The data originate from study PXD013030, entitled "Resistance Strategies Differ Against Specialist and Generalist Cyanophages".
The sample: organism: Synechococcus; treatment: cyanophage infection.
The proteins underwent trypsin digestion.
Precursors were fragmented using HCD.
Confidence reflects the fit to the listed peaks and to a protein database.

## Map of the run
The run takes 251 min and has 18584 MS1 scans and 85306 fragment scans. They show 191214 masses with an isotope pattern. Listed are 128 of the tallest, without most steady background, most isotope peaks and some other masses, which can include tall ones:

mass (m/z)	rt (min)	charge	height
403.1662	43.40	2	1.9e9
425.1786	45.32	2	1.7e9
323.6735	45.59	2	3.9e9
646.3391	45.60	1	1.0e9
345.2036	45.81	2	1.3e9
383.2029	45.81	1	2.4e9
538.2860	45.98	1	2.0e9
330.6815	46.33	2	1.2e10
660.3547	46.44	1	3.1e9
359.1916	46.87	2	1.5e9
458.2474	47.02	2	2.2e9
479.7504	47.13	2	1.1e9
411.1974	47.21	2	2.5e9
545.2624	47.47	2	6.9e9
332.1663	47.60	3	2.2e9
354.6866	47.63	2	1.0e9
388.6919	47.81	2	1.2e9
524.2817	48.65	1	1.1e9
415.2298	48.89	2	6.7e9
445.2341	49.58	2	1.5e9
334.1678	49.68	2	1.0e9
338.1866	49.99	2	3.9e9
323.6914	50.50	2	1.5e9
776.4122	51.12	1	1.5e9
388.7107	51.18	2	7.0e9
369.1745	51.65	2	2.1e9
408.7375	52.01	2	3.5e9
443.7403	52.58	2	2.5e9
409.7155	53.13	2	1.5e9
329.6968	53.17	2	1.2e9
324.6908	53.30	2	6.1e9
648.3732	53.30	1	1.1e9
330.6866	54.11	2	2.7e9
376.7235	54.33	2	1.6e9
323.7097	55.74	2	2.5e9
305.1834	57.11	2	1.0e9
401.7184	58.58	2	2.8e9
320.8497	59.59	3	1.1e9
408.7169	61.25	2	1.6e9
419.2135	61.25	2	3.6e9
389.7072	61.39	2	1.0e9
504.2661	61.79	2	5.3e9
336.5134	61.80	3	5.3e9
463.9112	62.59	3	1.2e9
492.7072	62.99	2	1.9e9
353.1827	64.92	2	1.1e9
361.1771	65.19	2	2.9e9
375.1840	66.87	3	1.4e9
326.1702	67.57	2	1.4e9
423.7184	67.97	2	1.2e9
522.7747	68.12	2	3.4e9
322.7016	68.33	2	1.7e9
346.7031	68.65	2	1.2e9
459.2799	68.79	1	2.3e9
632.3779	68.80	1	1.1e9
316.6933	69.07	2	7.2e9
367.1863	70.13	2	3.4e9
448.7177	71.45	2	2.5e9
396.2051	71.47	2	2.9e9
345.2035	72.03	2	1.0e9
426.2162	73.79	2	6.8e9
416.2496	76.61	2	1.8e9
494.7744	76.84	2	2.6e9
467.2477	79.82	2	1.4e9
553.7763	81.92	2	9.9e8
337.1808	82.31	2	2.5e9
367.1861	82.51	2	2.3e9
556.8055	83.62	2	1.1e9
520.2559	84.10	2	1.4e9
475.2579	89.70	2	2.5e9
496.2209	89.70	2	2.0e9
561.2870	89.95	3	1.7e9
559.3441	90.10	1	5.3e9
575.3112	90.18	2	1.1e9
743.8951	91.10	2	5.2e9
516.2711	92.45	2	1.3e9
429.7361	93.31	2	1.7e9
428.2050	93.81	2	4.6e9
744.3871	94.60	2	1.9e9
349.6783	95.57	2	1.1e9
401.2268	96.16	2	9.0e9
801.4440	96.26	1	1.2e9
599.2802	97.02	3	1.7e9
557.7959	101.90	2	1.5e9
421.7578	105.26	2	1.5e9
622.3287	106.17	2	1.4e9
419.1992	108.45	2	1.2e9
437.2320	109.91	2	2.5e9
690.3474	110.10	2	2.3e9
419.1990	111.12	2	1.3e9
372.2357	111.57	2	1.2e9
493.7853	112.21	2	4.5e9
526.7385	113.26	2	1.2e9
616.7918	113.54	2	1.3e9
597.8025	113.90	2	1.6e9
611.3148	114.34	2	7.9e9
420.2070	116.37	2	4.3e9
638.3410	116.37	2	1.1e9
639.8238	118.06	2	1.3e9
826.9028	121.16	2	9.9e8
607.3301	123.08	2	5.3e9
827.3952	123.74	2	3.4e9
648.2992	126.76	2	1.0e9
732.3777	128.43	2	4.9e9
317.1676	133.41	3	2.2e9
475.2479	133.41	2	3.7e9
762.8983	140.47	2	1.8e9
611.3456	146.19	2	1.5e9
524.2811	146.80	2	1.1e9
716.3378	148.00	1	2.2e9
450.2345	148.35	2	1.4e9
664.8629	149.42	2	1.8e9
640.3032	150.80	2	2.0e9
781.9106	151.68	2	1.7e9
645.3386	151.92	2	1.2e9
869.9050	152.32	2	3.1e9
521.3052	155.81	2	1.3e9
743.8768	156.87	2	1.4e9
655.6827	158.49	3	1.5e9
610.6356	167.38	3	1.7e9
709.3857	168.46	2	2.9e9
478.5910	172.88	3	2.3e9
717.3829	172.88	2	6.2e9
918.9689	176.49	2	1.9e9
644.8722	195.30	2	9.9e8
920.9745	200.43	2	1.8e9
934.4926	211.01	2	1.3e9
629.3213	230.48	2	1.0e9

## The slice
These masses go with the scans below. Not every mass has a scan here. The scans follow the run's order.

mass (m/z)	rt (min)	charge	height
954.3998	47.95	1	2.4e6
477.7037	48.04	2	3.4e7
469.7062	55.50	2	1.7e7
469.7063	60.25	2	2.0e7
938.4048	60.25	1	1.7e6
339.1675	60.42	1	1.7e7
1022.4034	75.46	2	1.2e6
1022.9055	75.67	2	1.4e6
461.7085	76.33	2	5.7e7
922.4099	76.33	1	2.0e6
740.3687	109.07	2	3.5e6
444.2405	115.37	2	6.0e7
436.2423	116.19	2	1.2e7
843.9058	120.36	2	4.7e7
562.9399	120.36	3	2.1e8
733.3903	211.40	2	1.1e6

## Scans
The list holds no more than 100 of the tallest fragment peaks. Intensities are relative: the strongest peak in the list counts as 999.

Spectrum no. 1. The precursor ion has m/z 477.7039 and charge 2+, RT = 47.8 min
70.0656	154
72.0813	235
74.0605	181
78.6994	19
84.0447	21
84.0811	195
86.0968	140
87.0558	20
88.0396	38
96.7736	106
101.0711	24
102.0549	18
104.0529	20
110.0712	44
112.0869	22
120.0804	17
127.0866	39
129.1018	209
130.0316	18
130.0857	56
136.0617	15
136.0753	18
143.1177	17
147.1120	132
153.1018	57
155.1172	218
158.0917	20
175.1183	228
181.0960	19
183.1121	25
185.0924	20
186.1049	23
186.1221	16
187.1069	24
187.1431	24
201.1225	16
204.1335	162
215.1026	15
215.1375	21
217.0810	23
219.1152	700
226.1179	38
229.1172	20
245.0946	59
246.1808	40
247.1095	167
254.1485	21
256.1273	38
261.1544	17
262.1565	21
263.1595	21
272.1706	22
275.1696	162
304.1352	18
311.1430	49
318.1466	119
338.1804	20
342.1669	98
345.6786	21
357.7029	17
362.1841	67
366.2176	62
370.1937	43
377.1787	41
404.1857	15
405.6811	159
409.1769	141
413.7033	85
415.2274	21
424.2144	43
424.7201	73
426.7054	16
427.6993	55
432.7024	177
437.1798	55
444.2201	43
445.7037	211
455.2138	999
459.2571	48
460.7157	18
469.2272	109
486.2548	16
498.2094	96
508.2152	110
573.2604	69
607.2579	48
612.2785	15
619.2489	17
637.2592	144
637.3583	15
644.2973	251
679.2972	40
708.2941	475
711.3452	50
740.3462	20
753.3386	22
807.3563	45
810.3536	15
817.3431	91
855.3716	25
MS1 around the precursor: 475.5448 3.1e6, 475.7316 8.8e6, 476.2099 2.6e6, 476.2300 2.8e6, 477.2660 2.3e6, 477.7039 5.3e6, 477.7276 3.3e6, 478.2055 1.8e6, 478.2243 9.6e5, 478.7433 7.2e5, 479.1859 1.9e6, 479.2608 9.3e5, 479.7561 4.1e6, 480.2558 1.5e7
Call: M[Oxidation]VAEAM[Oxidation]DR
Probability: 0.99
Peaks accounted for: 219.12 a(2); 708.29 y(6); 644.30 y(6)-CH4SO; 72.08 immonium V; 175.12 y(1); 445.70 parent-CH4SO^2+; 247.11 b(2); 637.26 y(5); 318.15 b(3); 508.22 y(4); 573.26 y(5)-CH4SO; 437.18 y(3); 807.36 y(7); 444.22 y(4)-CH4SO; 88.04 immonium D; 183.11 b(2)-CH4SO; 112.09 immonium R-NH3; 84.04 immonium E-H2O; 254.15 b(3)-CH4SO; 158.09 y(1)-NH3; 104.05 immonium M; 102.05 immonium E; 619.25 y(5)-H2O; 404.19 y(7)^2+

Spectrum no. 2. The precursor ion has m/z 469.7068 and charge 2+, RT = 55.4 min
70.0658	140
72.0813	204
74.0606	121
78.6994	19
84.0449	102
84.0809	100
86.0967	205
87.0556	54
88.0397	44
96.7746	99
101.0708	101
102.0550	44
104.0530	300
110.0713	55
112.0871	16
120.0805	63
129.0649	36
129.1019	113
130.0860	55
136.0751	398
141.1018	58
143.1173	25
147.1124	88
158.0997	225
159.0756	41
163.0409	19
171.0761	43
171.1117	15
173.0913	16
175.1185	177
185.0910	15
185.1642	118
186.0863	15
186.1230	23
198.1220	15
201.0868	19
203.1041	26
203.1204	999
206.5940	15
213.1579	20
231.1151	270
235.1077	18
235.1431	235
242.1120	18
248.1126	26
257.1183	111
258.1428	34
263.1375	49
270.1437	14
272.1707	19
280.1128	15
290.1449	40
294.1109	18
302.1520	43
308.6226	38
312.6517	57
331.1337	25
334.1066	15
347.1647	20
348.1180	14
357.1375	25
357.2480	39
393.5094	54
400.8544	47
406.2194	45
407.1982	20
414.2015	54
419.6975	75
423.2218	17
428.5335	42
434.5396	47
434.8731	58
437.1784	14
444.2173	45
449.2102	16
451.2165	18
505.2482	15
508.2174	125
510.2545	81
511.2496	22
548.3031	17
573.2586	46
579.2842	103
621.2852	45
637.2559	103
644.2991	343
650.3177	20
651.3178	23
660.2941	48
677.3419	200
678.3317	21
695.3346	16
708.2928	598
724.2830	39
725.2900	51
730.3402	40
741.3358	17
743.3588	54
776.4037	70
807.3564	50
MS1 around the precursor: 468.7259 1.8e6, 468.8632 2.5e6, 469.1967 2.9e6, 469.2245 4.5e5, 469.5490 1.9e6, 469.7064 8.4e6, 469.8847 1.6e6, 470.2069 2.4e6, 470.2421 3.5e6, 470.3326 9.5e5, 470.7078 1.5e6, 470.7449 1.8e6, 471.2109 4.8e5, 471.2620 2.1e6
Relative to scan 1, this peptide measures about 15.99 Da lighter. Recurring here: that scan's y(1), y(3), y(4), y(5), y(6) and y(7). Moved by the same mass: scan 1's b(2) to 231.12, b(3) to 302.15.
Call: MVAEAM[Oxidation]DR
Probability: 0.99
Peaks accounted for: 203.12 a(2); 708.29 y(6); 644.30 y(6)-CH4SO; 104.05 immonium M; 231.12 b(2); 72.08 immonium V; 175.12 y(1); 508.22 y(4); 637.26 y(5); 84.04 immonium E-H2O; 807.36 y(7); 573.26 y(5)-CH4SO; 444.22 y(4)-CH4SO; 88.04 immonium D; 102.06 immonium E; 302.15 b(3); 290.14 y(2); 112.09 immonium R-NH3; 334.11 AM[Oxidation]D internal; 348.12 EAM[Oxidation] internal; 437.18 y(3)

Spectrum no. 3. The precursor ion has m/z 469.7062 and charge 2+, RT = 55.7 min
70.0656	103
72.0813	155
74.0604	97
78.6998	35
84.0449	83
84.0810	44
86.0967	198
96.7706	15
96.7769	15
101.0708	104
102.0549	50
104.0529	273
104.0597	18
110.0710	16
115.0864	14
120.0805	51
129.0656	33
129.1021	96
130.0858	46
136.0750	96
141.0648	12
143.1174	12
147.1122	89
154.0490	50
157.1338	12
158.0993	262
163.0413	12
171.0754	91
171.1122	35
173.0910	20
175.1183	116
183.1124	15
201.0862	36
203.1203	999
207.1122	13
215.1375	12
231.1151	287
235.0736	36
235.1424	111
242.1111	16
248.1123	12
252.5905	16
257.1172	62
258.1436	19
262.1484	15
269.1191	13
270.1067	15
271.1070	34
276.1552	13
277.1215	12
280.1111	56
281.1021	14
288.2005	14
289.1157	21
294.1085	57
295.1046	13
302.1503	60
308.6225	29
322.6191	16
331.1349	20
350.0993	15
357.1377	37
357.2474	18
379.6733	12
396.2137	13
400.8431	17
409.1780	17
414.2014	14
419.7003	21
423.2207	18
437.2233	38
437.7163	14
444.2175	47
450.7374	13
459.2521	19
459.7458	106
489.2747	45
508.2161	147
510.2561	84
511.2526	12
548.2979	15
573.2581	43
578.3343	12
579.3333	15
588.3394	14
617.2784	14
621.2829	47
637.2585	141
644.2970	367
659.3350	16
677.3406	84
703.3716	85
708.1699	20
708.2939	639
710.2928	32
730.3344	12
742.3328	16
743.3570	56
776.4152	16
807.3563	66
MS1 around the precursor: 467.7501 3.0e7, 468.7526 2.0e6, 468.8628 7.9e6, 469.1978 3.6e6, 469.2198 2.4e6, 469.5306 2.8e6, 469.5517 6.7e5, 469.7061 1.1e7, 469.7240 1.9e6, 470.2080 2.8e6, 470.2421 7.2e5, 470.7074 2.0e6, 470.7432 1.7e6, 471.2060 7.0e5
The same precursor as scan 2 and at about the same time. Shared peaks include scan 2's b(2), b(3), y(1), y(4), y(5), y(6) and y(7).
Call: MVAEAM[Oxidation]DR
Probability: 0.98
Peaks accounted for: 203.12 a(2); 708.29 y(6); 644.30 y(6)-CH4SO; 231.12 b(2); 104.05 immonium M; 72.08 immonium V; 508.22 y(4); 637.26 y(5); 175.12 y(1); 84.04 immonium E-H2O; 807.36 y(7); 302.15 b(3); 102.05 immonium E; 444.22 y(4)-CH4SO; 573.26 y(5)-CH4SO; 201.09 AE internal; 171.11 VA internal; 173.09 AE-CO internal; 143.12 VA-CO internal

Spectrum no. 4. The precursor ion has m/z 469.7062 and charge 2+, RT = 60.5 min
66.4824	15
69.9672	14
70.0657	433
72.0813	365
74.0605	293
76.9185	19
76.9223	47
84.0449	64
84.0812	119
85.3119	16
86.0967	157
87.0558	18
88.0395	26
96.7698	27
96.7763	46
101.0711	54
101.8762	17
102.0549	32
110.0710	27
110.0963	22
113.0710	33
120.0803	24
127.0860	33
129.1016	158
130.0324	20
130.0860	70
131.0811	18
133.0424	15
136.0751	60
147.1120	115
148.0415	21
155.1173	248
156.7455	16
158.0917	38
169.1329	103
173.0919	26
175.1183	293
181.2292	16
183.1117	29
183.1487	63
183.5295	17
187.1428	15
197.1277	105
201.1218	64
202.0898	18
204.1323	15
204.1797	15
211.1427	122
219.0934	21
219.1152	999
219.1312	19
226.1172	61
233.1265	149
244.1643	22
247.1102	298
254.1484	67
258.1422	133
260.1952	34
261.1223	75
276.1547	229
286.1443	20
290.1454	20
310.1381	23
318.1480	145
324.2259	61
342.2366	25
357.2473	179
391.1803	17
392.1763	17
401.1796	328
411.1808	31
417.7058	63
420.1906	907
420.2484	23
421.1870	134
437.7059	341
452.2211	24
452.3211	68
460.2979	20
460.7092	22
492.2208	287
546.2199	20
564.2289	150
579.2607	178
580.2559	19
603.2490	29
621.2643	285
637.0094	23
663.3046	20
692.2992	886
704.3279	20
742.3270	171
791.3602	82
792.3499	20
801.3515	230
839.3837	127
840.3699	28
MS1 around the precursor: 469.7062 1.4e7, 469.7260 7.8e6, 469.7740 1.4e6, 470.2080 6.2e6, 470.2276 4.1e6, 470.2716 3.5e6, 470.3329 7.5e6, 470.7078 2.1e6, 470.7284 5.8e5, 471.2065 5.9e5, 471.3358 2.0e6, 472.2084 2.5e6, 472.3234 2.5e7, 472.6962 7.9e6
Compared with scan 1, the neutral mass is about 16.00 Da lighter. The peaks in common include scan 1's b(2), b(3) and y(1). Shifted by that mass: scan 1's y(3) to 421.19, y(4) to 492.22, y(5) to 621.26, y(6) to 692.30, y(7) to 791.36.
Call: M[Oxidation]VAEAMDR
Probability: 0.99
Peaks accounted for: 219.12 a(2); 692.30 y(6); 72.08 immonium V; 437.71 parent-CH4SO^2+; 247.11 b(2); 175.12 y(1); 492.22 y(4); 621.26 y(5); 318.15 b(3); 421.19 y(3); 791.36 y(7); 254.15 b(3)-CH4SO; 84.04 immonium E-H2O; 158.09 y(1)-NH3; 102.05 immonium E; 183.11 b(2)-CH4SO; 603.25 y(5)-H2O; 88.04 immonium D; 290.15 y(2)

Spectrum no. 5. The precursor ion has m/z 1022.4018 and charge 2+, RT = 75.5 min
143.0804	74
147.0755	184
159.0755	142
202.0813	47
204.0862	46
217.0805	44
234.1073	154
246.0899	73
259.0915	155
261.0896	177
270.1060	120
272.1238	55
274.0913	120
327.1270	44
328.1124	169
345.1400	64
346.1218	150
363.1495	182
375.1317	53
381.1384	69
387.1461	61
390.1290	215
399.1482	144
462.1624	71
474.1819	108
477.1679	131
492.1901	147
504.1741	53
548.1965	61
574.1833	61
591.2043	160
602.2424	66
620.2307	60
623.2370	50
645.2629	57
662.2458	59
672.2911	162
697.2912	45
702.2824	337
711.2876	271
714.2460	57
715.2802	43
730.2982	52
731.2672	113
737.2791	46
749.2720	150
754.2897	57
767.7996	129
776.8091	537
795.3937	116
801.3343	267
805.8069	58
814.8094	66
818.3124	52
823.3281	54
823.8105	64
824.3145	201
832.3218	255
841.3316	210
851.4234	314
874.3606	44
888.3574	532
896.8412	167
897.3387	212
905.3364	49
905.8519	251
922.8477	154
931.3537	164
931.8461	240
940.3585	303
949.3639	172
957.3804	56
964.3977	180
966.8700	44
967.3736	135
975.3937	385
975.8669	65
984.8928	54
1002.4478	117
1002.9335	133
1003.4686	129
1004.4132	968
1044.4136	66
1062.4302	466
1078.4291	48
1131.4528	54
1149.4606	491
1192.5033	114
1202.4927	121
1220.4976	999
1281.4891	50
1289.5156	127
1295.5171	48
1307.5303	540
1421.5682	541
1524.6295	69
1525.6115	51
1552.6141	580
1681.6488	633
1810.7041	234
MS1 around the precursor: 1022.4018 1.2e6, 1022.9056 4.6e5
Call: AAEDERESSSSASNMEESAG
Probability: 0.99
Peaks accounted for: 1220.50 b(12); 1681.65 b(16); 1552.61 b(15); 1421.57 b(14); 1307.53 b(13); 776.81 b(15)^2+; 888.36 b(8); 1149.46 b(11); 1062.43 b(10); 975.39 b(9); 702.28 b(14)-H2O^2+; 940.36 b(18)-H2O^2+; 711.29 b(14)^2+; 801.33 b(7); 832.32 b(16)-H2O^2+; 905.85 b(17)^2+; 1810.70 b(17); 390.13 MEE internal; 897.34 b(17)-NH3^2+; 841.33 b(16)^2+; 824.31 y(8); 147.08 y(2); 363.15 y(4); 261.09 ME internal; 949.36 b(18)^2+; 328.11 EES-H2O internal; 896.84 b(17)-H2O^2+; 672.29 b(6); 259.09 EE internal; 234.11 y(3); 346.12 EES internal; 492.19 y(5); 159.08 SA internal; 767.80 b(15)-H2O^2+; 1289.52 b(13)-H2O; 1202.49 b(12)-H2O; 1192.50 a(12); 474.18 y(5)-H2O; 143.08 b(2); 246.09 NM internal; 462.16 SNME internal; 1044.41 b(10)-H2O; 602.24 b(12)-NH3^2+; 975.87 b(19)-H2O^2+; 345.14 y(4)-H2O; 387.15 b(4); 645.26 b(13)-H2O^2+; 957.38 b(9)-H2O; 272.12 b(3); 1131.45 b(11)-H2O; 984.89 b(19)^2+; 375.13 NME internal; 504.17 NMEE internal; 623.24 y(6); 202.08 SN internal; 737.28 y(7); 217.08 ES internal

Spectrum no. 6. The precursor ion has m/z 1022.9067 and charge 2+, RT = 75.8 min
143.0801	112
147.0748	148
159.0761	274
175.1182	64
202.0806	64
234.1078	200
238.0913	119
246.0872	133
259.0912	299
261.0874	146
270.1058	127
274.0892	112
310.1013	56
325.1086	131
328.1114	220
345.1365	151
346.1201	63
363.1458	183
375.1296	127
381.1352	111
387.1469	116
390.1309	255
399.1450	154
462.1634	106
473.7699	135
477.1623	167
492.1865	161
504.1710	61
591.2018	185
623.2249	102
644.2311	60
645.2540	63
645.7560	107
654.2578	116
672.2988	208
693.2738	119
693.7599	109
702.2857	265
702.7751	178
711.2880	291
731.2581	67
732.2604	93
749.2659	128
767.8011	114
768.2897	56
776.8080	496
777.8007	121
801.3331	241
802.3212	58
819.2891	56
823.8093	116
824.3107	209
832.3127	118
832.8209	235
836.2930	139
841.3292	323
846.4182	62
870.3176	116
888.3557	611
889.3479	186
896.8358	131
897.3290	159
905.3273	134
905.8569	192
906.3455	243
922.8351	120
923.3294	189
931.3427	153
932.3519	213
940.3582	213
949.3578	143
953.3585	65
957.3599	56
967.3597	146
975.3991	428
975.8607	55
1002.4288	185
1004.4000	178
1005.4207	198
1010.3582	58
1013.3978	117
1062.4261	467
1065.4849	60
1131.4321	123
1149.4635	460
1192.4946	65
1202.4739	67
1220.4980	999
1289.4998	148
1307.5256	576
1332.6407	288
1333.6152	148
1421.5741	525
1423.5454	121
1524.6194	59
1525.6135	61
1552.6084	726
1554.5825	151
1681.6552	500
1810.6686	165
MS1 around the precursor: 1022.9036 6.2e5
Call: AAEDERESSSSASNMEESAG isolated at M+1
Probability: 0.99
Peaks accounted for: 1220.50 b(12); 1552.61 b(15); 888.36 b(8); 1307.53 b(13); 1421.57 b(14); 1681.66 b(16); 776.81 b(15)^2+; 1062.43 b(10); 1149.46 b(11); 975.40 b(9); 841.33 b(16)^2+; 259.09 EE internal; 711.29 b(14)^2+; 159.08 SA internal; 702.29 b(14)-H2O^2+; 390.13 MEE internal; 801.33 b(7); 832.82 b(16)-NH3^2+; 328.11 EES-H2O internal; 940.36 b(18)-H2O^2+; 824.31 y(8); 672.30 b(6); 234.11 y(3); 905.86 b(17)^2+; 363.15 y(4); 702.78 b(14)-NH3^2+; 477.16 MEES internal; 1810.67 b(17); 492.19 y(5); 897.33 b(17)-NH3^2+; 345.14 y(4)-H2O; 147.07 y(2); 1289.50 b(13)-H2O; 261.09 ME internal; 949.36 b(18)^2+; 246.09 NM internal; 896.84 b(17)-H2O^2+; 375.13 NME internal; 1131.43 b(11)-H2O; 832.31 b(16)-H2O^2+; 1013.40 parent-H2O^2+; 654.26 b(13)^2+; 387.15 b(4); 767.80 b(15)-H2O^2+; 143.08 b(2); 645.76 b(13)-NH3^2+; 462.16 SNME internal; 623.22 y(6); 1202.47 b(12)-H2O; 1192.49 a(12); 202.08 SN internal; 346.12 EES internal; 645.25 b(13)-H2O^2+; 1525.61 a(15) M+1; 504.17 NMEE internal; 1524.62 a(15); 768.29 b(15)-NH3^2+; 975.86 b(19)-H2O^2+

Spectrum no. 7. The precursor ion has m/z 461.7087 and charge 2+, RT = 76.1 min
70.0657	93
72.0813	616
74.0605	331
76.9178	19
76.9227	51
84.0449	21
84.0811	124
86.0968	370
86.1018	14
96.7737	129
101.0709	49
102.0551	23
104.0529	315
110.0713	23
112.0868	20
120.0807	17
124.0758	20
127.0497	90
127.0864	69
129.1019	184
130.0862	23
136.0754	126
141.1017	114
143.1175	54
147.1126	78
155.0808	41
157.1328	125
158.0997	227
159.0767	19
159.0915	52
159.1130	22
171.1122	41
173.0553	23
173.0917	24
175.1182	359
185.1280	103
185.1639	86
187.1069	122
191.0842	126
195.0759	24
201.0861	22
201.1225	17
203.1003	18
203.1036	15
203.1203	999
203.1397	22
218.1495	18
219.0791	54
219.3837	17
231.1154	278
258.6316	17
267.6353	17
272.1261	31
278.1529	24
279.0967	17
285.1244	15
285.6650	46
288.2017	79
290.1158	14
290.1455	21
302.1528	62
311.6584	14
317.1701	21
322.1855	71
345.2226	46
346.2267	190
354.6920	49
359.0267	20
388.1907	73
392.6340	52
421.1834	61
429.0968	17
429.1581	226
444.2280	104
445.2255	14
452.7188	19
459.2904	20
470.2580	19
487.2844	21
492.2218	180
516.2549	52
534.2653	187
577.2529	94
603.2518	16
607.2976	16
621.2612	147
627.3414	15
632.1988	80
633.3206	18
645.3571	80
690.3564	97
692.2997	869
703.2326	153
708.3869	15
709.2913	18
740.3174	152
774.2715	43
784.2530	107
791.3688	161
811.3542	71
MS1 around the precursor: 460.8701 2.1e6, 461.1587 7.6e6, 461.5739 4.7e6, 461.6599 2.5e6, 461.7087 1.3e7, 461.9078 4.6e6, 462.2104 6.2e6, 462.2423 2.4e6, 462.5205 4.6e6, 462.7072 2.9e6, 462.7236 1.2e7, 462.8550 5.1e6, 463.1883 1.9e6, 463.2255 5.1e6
Compared with scan 3, the neutral mass is about 16.00 Da lighter. Recurring here: that scan's b(2), b(3) and y(1). Shifted by that mass: scan 3's y(4) to 492.22, y(5) to 621.26, y(6) to 692.30, y(7) to 791.37.
Call: MVAEAMDR
Probability: 0.99
Peaks accounted for: 203.12 a(2); 692.30 y(6); 72.08 immonium V; 175.12 y(1); 104.05 immonium M; 231.12 b(2); 492.22 y(4); 791.37 y(7); 621.26 y(5); 302.15 b(3); 421.18 y(3); 143.12 VA-CO internal; 171.11 VA internal; 173.09 AE-CO internal; 102.06 immonium E; 201.09 AE internal; 290.15 y(2); 84.04 immonium E-H2O; 112.09 immonium R-NH3; 603.25 y(5)-H2O

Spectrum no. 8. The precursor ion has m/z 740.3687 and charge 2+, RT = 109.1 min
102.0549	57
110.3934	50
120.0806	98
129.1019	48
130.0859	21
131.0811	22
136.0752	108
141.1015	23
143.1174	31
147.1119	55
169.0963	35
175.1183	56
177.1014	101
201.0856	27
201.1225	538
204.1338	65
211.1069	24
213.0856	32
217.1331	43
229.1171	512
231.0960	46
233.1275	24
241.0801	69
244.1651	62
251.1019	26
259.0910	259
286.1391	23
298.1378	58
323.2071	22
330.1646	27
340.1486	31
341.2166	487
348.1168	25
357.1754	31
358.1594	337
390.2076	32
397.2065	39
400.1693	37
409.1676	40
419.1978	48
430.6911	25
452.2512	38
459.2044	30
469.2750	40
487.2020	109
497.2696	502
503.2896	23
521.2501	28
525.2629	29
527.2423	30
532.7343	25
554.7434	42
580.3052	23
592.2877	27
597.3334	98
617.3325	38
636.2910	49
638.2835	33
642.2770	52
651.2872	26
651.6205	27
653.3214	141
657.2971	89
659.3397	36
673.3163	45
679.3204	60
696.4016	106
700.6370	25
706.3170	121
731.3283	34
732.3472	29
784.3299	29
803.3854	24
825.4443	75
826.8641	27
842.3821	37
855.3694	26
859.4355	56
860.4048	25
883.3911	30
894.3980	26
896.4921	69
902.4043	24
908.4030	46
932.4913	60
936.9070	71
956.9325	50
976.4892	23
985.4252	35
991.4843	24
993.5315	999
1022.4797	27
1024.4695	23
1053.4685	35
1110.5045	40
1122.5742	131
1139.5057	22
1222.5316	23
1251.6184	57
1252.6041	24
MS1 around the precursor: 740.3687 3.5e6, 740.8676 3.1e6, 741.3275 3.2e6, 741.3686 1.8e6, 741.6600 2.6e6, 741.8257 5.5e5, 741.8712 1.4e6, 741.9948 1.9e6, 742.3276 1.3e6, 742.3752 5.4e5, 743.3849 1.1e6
Call: DLEEPAEVQQPPK
Probability: 0.99
Peaks accounted for: 993.53 y(9); 201.12 a(2); 229.12 b(2); 497.27 y(9)^2+; 341.22 y(3); 358.16 b(3); 259.09 EE internal; 653.32 PAEVQQ internal; 1122.57 y(10); 487.20 b(4); 696.40 y(6); 597.33 y(5); 825.44 y(7); 241.08 EE-H2O internal; 244.17 y(2); 298.14 EPA internal; 1251.62 y(11); 102.05 immonium E; 147.11 y(1); 129.10 y(1)-H2O; 231.10 EE-CO internal; 469.28 y(4); 397.21 PAEV internal; 452.25 y(4)-NH3; 169.10 PA internal; 357.18 EVQ internal; 340.15 b(3)-H2O; 459.20 a(4); 784.33 b(7); 525.26 PAEVQ internal; 201.09 AE internal; 330.16 a(3); 211.11 b(2)-H2O; 580.31 y(5)-NH3; 141.10 PA-CO internal; 323.21 y(3)-H2O; 130.09 y(1)-NH3

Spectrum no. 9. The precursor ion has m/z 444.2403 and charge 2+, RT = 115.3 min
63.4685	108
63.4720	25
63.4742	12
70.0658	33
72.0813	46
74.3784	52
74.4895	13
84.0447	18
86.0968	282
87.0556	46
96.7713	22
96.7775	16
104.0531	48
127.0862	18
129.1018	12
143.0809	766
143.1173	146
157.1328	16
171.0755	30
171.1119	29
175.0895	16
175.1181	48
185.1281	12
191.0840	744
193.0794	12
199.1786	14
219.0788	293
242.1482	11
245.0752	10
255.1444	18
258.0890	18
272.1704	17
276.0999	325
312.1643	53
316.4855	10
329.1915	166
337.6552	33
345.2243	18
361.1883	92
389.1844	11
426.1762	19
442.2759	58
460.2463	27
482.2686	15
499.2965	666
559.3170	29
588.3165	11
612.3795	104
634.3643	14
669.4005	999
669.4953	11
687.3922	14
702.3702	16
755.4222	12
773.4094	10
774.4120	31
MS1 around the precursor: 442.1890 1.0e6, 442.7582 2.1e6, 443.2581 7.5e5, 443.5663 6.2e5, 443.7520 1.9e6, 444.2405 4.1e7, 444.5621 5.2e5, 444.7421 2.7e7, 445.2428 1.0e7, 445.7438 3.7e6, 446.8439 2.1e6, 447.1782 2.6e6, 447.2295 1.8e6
Call: AM[Oxidation]GIGIGPR
Probability: 0.99
Peaks accounted for: 669.40 y(7); 191.08 a(2); 499.30 y(5); 276.10 b(3); 219.08 b(2); 86.10 immonium L/I; 329.19 y(3); 143.12 GI-CO internal; 612.38 y(6); 361.19 a(4); 442.28 y(4); 312.16 y(3)-NH3; 175.12 y(1); 104.05 immonium M; 70.07 immonium P; 171.11 GI internal; 258.09 b(3)-H2O; 255.14 y(2)-NH3; 272.17 y(2); 482.27 y(5)-NH3; 389.18 b(4)

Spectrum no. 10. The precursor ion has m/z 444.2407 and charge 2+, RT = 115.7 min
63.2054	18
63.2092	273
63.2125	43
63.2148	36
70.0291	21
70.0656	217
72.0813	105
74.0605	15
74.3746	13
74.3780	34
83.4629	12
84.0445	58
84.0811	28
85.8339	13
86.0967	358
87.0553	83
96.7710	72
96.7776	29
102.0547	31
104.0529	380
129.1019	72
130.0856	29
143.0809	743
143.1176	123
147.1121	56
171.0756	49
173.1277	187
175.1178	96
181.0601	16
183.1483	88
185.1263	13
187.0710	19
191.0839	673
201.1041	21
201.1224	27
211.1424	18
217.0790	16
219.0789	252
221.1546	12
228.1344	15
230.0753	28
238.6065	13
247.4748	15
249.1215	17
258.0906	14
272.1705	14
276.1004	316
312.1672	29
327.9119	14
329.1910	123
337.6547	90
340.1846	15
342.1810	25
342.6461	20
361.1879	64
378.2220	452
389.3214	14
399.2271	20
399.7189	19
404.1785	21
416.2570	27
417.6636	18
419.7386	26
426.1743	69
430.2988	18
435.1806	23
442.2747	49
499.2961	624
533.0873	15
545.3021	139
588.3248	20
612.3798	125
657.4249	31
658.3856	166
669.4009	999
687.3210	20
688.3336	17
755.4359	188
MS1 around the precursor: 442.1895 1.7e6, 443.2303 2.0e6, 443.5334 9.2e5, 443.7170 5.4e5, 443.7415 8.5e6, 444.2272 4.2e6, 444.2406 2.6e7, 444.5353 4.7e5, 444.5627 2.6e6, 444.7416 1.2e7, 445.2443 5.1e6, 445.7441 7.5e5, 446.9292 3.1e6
The same precursor as scan 9 and at about the same time. Recurring here: that scan's b(3), y(1), y(2), y(3), y(4), y(5), y(6) and y(7).
Call: AM[Oxidation]GIGIGPR
Probability: 0.99
Peaks accounted for: 669.40 y(7); 191.08 a(2); 499.30 y(5); 104.05 immonium M; 86.10 immonium L/I; 276.10 b(3); 219.08 b(2); 70.07 immonium P; 612.38 y(6); 329.19 y(3); 175.12 y(1); 442.27 y(4); 312.17 y(3)-NH3; 228.13 GIG internal; 272.17 y(2); 258.09 b(3)-H2O

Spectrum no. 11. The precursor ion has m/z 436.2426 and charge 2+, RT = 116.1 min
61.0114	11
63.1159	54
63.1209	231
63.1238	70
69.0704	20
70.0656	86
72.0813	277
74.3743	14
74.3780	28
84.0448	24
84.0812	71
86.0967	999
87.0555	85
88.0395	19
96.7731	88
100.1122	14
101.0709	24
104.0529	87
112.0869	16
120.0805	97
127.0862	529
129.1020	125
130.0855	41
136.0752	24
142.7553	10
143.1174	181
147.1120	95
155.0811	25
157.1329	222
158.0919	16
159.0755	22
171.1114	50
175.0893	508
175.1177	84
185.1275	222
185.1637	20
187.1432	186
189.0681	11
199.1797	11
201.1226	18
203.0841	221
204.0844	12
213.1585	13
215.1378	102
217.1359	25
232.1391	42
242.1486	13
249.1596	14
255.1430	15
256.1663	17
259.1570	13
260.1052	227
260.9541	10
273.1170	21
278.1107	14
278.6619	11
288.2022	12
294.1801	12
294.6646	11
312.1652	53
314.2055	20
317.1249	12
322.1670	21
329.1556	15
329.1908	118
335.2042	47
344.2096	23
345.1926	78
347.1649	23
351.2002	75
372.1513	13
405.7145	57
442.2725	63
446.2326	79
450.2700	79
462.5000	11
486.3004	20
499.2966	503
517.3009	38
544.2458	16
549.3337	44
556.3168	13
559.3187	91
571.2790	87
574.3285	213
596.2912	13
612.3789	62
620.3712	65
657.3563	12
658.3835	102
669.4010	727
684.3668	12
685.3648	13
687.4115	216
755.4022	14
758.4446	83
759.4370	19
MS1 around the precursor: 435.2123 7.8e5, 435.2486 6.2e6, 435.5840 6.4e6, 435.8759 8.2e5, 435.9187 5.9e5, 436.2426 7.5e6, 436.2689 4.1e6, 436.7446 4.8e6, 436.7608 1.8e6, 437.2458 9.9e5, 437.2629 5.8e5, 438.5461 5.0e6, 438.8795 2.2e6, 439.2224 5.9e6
Relative to scan 9, this peptide measures about 16.00 Da lighter. The peaks in common include scan 9's y(1), y(3), y(4), y(5), y(6) and y(7). Moved by the same mass: that scan's b(2) to 203.08, b(3) to 260.11.
Call: AMGIGIGPR
Probability: 0.99
Peaks accounted for: 86.10 immonium L/I; 669.40 y(7); 127.09 GP-CO internal; 175.09 a(2); 499.30 y(5); 260.11 b(3); 203.08 b(2); 143.12 GI-CO internal; 329.19 y(3); 104.05 immonium M; 70.07 immonium P; 175.12 y(1); 442.27 y(4); 612.38 y(6); 312.17 y(3)-NH3; 171.11 GI internal; 335.20 y(7)^2+; 155.08 GP internal; 158.09 y(1)-NH3; 112.09 immonium R-NH3; 255.14 y(2)-NH3; 189.07 MG internal

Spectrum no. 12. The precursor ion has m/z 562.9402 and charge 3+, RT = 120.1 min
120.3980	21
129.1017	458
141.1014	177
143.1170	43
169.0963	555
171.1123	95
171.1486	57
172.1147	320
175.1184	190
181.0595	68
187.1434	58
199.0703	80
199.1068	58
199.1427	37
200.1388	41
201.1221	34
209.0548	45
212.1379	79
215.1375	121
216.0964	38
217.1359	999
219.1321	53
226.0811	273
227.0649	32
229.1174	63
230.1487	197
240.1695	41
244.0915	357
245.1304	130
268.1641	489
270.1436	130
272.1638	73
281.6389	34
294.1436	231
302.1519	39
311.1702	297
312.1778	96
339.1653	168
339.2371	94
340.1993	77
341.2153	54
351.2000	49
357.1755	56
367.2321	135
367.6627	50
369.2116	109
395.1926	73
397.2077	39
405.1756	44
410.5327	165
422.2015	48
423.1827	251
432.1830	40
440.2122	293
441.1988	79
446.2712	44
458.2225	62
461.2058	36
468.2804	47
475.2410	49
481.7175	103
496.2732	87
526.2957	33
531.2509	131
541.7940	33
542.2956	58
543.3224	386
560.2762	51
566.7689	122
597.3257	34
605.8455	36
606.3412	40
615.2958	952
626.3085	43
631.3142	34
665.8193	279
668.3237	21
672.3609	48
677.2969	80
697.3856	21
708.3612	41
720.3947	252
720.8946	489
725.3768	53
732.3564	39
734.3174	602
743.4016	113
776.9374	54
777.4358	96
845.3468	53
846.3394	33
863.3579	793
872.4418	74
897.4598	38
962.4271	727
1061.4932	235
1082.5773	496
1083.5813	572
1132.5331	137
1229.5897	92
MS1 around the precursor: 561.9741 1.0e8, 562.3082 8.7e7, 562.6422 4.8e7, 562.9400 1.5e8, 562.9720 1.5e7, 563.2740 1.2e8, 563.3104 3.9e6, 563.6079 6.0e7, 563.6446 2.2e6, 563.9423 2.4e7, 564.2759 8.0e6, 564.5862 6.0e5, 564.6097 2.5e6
Call: E[Carbamidomethyl]GITPAVVEGDSYHR
Probability: 0.40
Competing matches: [Carbamidomethyl]-EGITPAVVEGDSYHR [0.25]; none of these [0.35]
Too few site-determining ions to place the modification firmly.
Peaks accounted for, assuming the first: 615.30 y(11)^2+; 863.36 y(7); 962.43 y(8); 734.32 y(6); 169.10 PA internal; 268.16 PAV internal; 244.09 b(2); 440.21 b(4)-H2O; 665.82 y(12)^2+; 226.08 b(2)-H2O; 423.18 y(7)-H2O^2+; 1061.49 y(9); 175.12 y(1); 141.10 PA-CO internal; 339.17 b(3)-H2O; 1132.53 y(10); 367.23 PAVV internal; 531.25 y(9)^2+; 270.14 TPA internal; 566.77 y(10)^2+; 215.14 IT internal; 369.21 GITP internal; 481.72 y(8)^2+; 312.18 y(2); 171.11 GI internal; 1229.59 y(11); 496.27 PAVVE internal; 677.30 y(5); 229.12 VE internal; 458.22 b(4); 187.14 IT-CO internal; 199.11 TP internal; 171.15 VV-CO internal; 357.18 b(3); 845.35 y(7)-H2O; 725.38 b(7); 367.66 y(6)^2+; 475.24 y(3); 143.12 GI-CO internal; 626.31 b(6); 432.18 y(7)^2+; 216.10 a(2); 199.14 VV internal; 281.64 y(4)^2+; 201.12 VE-CO internal; 846.34 y(7)-NH3; 697.39 a(7)

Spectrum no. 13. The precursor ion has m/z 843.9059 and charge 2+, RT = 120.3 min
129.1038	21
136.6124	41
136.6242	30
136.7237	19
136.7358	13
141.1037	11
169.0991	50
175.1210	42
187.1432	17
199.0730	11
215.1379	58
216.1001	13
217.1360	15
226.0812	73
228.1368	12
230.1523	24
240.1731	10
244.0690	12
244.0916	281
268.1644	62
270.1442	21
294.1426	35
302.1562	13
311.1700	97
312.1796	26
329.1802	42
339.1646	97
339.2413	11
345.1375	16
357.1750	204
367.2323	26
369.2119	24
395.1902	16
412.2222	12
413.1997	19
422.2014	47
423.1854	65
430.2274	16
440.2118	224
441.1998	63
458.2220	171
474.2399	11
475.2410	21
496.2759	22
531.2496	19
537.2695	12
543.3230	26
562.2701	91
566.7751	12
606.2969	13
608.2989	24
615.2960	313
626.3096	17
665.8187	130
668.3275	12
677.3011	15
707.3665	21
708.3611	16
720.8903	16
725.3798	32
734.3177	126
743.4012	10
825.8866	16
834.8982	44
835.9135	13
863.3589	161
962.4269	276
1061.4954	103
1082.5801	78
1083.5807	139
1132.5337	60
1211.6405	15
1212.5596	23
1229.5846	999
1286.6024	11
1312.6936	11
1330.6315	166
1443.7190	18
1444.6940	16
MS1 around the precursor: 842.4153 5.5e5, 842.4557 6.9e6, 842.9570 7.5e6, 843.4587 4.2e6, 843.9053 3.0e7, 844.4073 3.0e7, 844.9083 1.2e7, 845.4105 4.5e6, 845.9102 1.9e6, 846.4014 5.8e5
Call: [Carbamidomethyl]-EGITPAVVEGDSYHR
Probability: 0.55
Competing matches: E[Carbamidomethyl]GITPAVVEGDSYHR [0.15]; none of these [0.30]
Too few site-determining ions to place the modification firmly.
Peaks accounted for, assuming the first: 1229.58 y(11); 615.30 y(11)^2+; 244.09 b(2); 962.43 y(8); 440.21 b(4)-H2O; 357.18 b(3); 458.22 b(4); 1330.63 y(12); 863.36 y(7); 665.82 y(12)^2+; 734.32 y(6); 1061.50 y(9); 339.16 b(3)-H2O; 562.27 y(4); 226.08 b(2)-H2O; 268.16 PAV internal; 1132.53 y(10); 215.14 IT internal; 834.90 parent-H2O^2+; 329.18 a(3); 725.38 b(7); 367.23 PAVV internal; 312.18 y(2); 608.30 b(6)-H2O; 369.21 GITP internal; 1212.56 b(12); 496.28 PAVVE internal; 270.14 TPA internal; 475.24 y(3); 707.37 b(7)-H2O; 531.25 y(9)^2+; 1443.72 y(13); 187.14 IT-CO internal; 626.31 b(6); 430.23 a(4); 677.30 y(5); 606.30 y(11)-H2O^2+; 566.78 y(10)^2+; 537.27 b(5)-H2O

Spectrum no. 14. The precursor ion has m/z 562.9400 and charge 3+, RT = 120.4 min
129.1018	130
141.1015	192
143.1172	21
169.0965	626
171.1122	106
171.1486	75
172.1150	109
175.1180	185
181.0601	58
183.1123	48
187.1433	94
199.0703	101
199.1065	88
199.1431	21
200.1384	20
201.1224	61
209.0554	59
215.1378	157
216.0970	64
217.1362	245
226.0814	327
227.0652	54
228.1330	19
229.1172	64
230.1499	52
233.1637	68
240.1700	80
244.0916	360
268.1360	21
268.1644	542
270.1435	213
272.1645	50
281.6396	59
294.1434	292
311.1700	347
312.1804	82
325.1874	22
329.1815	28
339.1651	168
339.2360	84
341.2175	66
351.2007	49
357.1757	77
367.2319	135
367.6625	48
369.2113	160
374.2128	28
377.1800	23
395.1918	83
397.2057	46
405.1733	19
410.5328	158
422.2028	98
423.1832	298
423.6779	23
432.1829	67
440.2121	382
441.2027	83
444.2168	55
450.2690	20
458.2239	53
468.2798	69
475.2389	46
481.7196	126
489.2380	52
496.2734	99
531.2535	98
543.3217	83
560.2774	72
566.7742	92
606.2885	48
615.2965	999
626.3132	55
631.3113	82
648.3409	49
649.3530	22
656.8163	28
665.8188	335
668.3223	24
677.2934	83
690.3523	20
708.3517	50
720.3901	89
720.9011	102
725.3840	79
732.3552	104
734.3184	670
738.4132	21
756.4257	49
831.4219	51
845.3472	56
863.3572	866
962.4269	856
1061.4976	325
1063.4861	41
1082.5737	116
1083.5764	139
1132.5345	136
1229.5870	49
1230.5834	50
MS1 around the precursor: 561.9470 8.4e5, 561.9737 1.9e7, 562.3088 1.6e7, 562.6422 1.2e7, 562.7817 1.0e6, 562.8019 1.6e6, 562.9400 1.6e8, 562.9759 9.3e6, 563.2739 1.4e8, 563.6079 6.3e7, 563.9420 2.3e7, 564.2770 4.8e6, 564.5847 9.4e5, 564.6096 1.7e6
Call: [Carbamidomethyl]-EGITPAVVEGDSYHR
Probability: 0.40
Competing matches: E[Carbamidomethyl]GITPAVVEGDSYHR [0.30]; none of these [0.30]
Too few site-determining ions to place the modification firmly.
Peaks accounted for, assuming the first: 615.30 y(11)^2+; 863.36 y(7); 962.43 y(8); 734.32 y(6); 169.10 PA internal; 268.16 PAV internal; 440.21 b(4)-H2O; 244.09 b(2); 665.82 y(12)^2+; 226.08 b(2)-H2O; 1061.50 y(9); 423.18 y(7)-H2O^2+; 270.14 TPA internal; 141.10 PA-CO internal; 175.12 y(1); 339.17 b(3)-H2O; 369.21 GITP internal; 215.14 IT internal; 1132.53 y(10); 367.23 PAVV internal; 481.72 y(8)^2+; 171.11 GI internal; 496.27 PAVVE internal; 531.25 y(9)^2+; 187.14 IT-CO internal; 566.77 y(10)^2+; 199.11 TP internal; 677.29 y(5); 312.18 y(2); 725.38 b(7); 357.18 b(3); 171.15 VV-CO internal; 432.18 y(7)^2+; 229.12 VE internal; 216.10 a(2); 201.12 VE-CO internal; 281.64 y(4)^2+; 845.35 y(7)-H2O; 626.31 b(6); 444.22 y(12)^3+; 458.22 b(4); 1230.58 y(11) M+1; 1229.59 y(11); 606.29 y(11)-H2O^2+; 367.66 y(6)^2+; 475.24 y(3); 329.18 a(3); 656.82 y(12)-H2O^2+; 143.12 GI-CO internal; 199.14 VV internal

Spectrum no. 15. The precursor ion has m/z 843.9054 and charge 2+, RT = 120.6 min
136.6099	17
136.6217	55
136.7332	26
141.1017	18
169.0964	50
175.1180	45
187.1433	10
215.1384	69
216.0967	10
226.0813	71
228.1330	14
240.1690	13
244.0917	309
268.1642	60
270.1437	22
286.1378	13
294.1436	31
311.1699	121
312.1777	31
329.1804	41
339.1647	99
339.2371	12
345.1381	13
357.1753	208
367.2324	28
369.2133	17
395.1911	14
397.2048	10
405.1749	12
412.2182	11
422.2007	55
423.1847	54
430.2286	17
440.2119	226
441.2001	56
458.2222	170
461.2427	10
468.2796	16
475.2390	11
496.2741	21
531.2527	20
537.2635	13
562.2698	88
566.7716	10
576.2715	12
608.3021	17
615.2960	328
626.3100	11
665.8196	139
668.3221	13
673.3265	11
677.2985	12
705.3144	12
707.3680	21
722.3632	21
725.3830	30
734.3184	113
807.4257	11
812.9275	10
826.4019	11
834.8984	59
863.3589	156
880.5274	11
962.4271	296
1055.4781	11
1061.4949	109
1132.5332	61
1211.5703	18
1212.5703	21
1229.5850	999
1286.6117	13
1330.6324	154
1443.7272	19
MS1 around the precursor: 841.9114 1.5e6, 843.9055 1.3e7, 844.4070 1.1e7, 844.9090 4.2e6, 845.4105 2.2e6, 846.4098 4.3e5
Call: [Carbamidomethyl]-EGITPAVVEGDSYHR
Probability: 0.50
Competing matches: E[Carbamidomethyl]GITPAVVEGDSYHR [0.20]; none of these [0.30]
Too few site-determining ions to place the modification firmly.
Peaks accounted for, assuming the first: 1229.59 y(11); 615.30 y(11)^2+; 244.09 b(2); 962.43 y(8); 440.21 b(4)-H2O; 357.18 b(3); 458.22 b(4); 863.36 y(7); 1330.63 y(12); 665.82 y(12)^2+; 734.32 y(6); 1061.49 y(9); 339.16 b(3)-H2O; 562.27 y(4); 226.08 b(2)-H2O; 215.14 IT internal; 1132.53 y(10); 268.16 PAV internal; 834.90 parent-H2O^2+; 169.10 PA internal; 175.12 y(1); 329.18 a(3); 312.18 y(2); 725.38 b(7); 367.23 PAVV internal; 270.14 TPA internal; 722.36 y(13)^2+; 707.37 b(7)-H2O; 496.27 PAVVE internal; 1212.57 b(12); 531.25 y(9)^2+; 1443.73 y(13); 1211.57 y(11)-H2O; 141.10 PA-CO internal; 430.23 a(4); 369.21 GITP internal; 608.30 b(6)-H2O; 286.14 VEG internal; 537.26 b(5)-H2O; 677.30 y(5); 626.31 b(6); 475.24 y(3); 216.10 a(2); 566.77 y(10)^2+; 187.14 IT-CO internal

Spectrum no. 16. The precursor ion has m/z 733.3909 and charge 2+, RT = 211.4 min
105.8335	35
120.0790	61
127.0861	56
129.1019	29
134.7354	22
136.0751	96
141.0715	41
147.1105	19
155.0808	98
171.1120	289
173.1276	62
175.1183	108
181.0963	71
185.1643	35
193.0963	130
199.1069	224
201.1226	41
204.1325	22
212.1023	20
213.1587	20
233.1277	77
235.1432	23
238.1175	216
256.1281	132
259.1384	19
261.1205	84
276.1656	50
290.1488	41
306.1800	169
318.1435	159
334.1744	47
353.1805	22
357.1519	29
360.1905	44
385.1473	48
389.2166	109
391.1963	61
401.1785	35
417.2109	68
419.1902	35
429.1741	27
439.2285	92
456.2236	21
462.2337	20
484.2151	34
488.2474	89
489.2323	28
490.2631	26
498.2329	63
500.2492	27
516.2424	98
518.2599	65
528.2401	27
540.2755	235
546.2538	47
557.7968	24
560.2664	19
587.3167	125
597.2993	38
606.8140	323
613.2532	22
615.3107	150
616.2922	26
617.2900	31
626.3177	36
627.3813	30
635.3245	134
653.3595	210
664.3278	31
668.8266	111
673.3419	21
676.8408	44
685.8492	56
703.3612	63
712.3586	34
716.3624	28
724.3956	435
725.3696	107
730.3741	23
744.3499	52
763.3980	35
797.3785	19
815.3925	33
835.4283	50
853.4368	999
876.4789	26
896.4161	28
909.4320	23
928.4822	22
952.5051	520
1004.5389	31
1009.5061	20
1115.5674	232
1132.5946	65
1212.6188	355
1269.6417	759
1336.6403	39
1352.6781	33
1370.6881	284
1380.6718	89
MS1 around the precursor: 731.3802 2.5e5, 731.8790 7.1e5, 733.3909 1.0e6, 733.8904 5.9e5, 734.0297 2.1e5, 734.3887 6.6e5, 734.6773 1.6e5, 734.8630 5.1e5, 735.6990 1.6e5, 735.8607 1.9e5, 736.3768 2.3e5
Call: [Carbamidomethyl]-YLQQLVMESLGK
Probability: 0.40
Competing matches: none of these [0.60]
Peaks accounted for: 1115.57 y(10)-NH3; 306.18 a(2); 193.10 a(1); 136.08 immonium Y; 1132.59 y(10); 334.17 b(2); 763.40 y(7); 1004.54 y(9); 664.33 y(6); 129.10 y(1)-H2O; 876.48 y(8); 557.80 y(10)-H2O^2+; 204.13 y(2); 462.23 b(3); 147.11 y(1)

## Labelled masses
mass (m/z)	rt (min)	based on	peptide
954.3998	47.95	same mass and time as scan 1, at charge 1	M[Oxidation]VAEAM[Oxidation]DR
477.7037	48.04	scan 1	M[Oxidation]VAEAM[Oxidation]DR
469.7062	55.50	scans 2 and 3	MVAEAM[Oxidation]DR
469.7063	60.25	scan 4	M[Oxidation]VAEAMDR
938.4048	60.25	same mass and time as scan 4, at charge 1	M[Oxidation]VAEAMDR
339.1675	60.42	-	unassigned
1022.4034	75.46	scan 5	AAEDERESSSSASNMEESAG
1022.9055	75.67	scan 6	AAEDERESSSSASNMEESAG isolated at M+1
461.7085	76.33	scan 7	MVAEAMDR
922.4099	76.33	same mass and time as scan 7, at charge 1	MVAEAMDR
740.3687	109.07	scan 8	DLEEPAEVQQPPK
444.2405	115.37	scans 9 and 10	AM[Oxidation]GIGIGPR
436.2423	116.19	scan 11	AMGIGIGPR
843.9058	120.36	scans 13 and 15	[Carbamidomethyl]-EGITPAVVEGDSYHR (uncertain)
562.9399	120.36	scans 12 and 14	E[Carbamidomethyl]GITPAVVEGDSYHR (only a guess)
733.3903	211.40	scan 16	[Carbamidomethyl]-YLQQLVMESLGK (only a guess)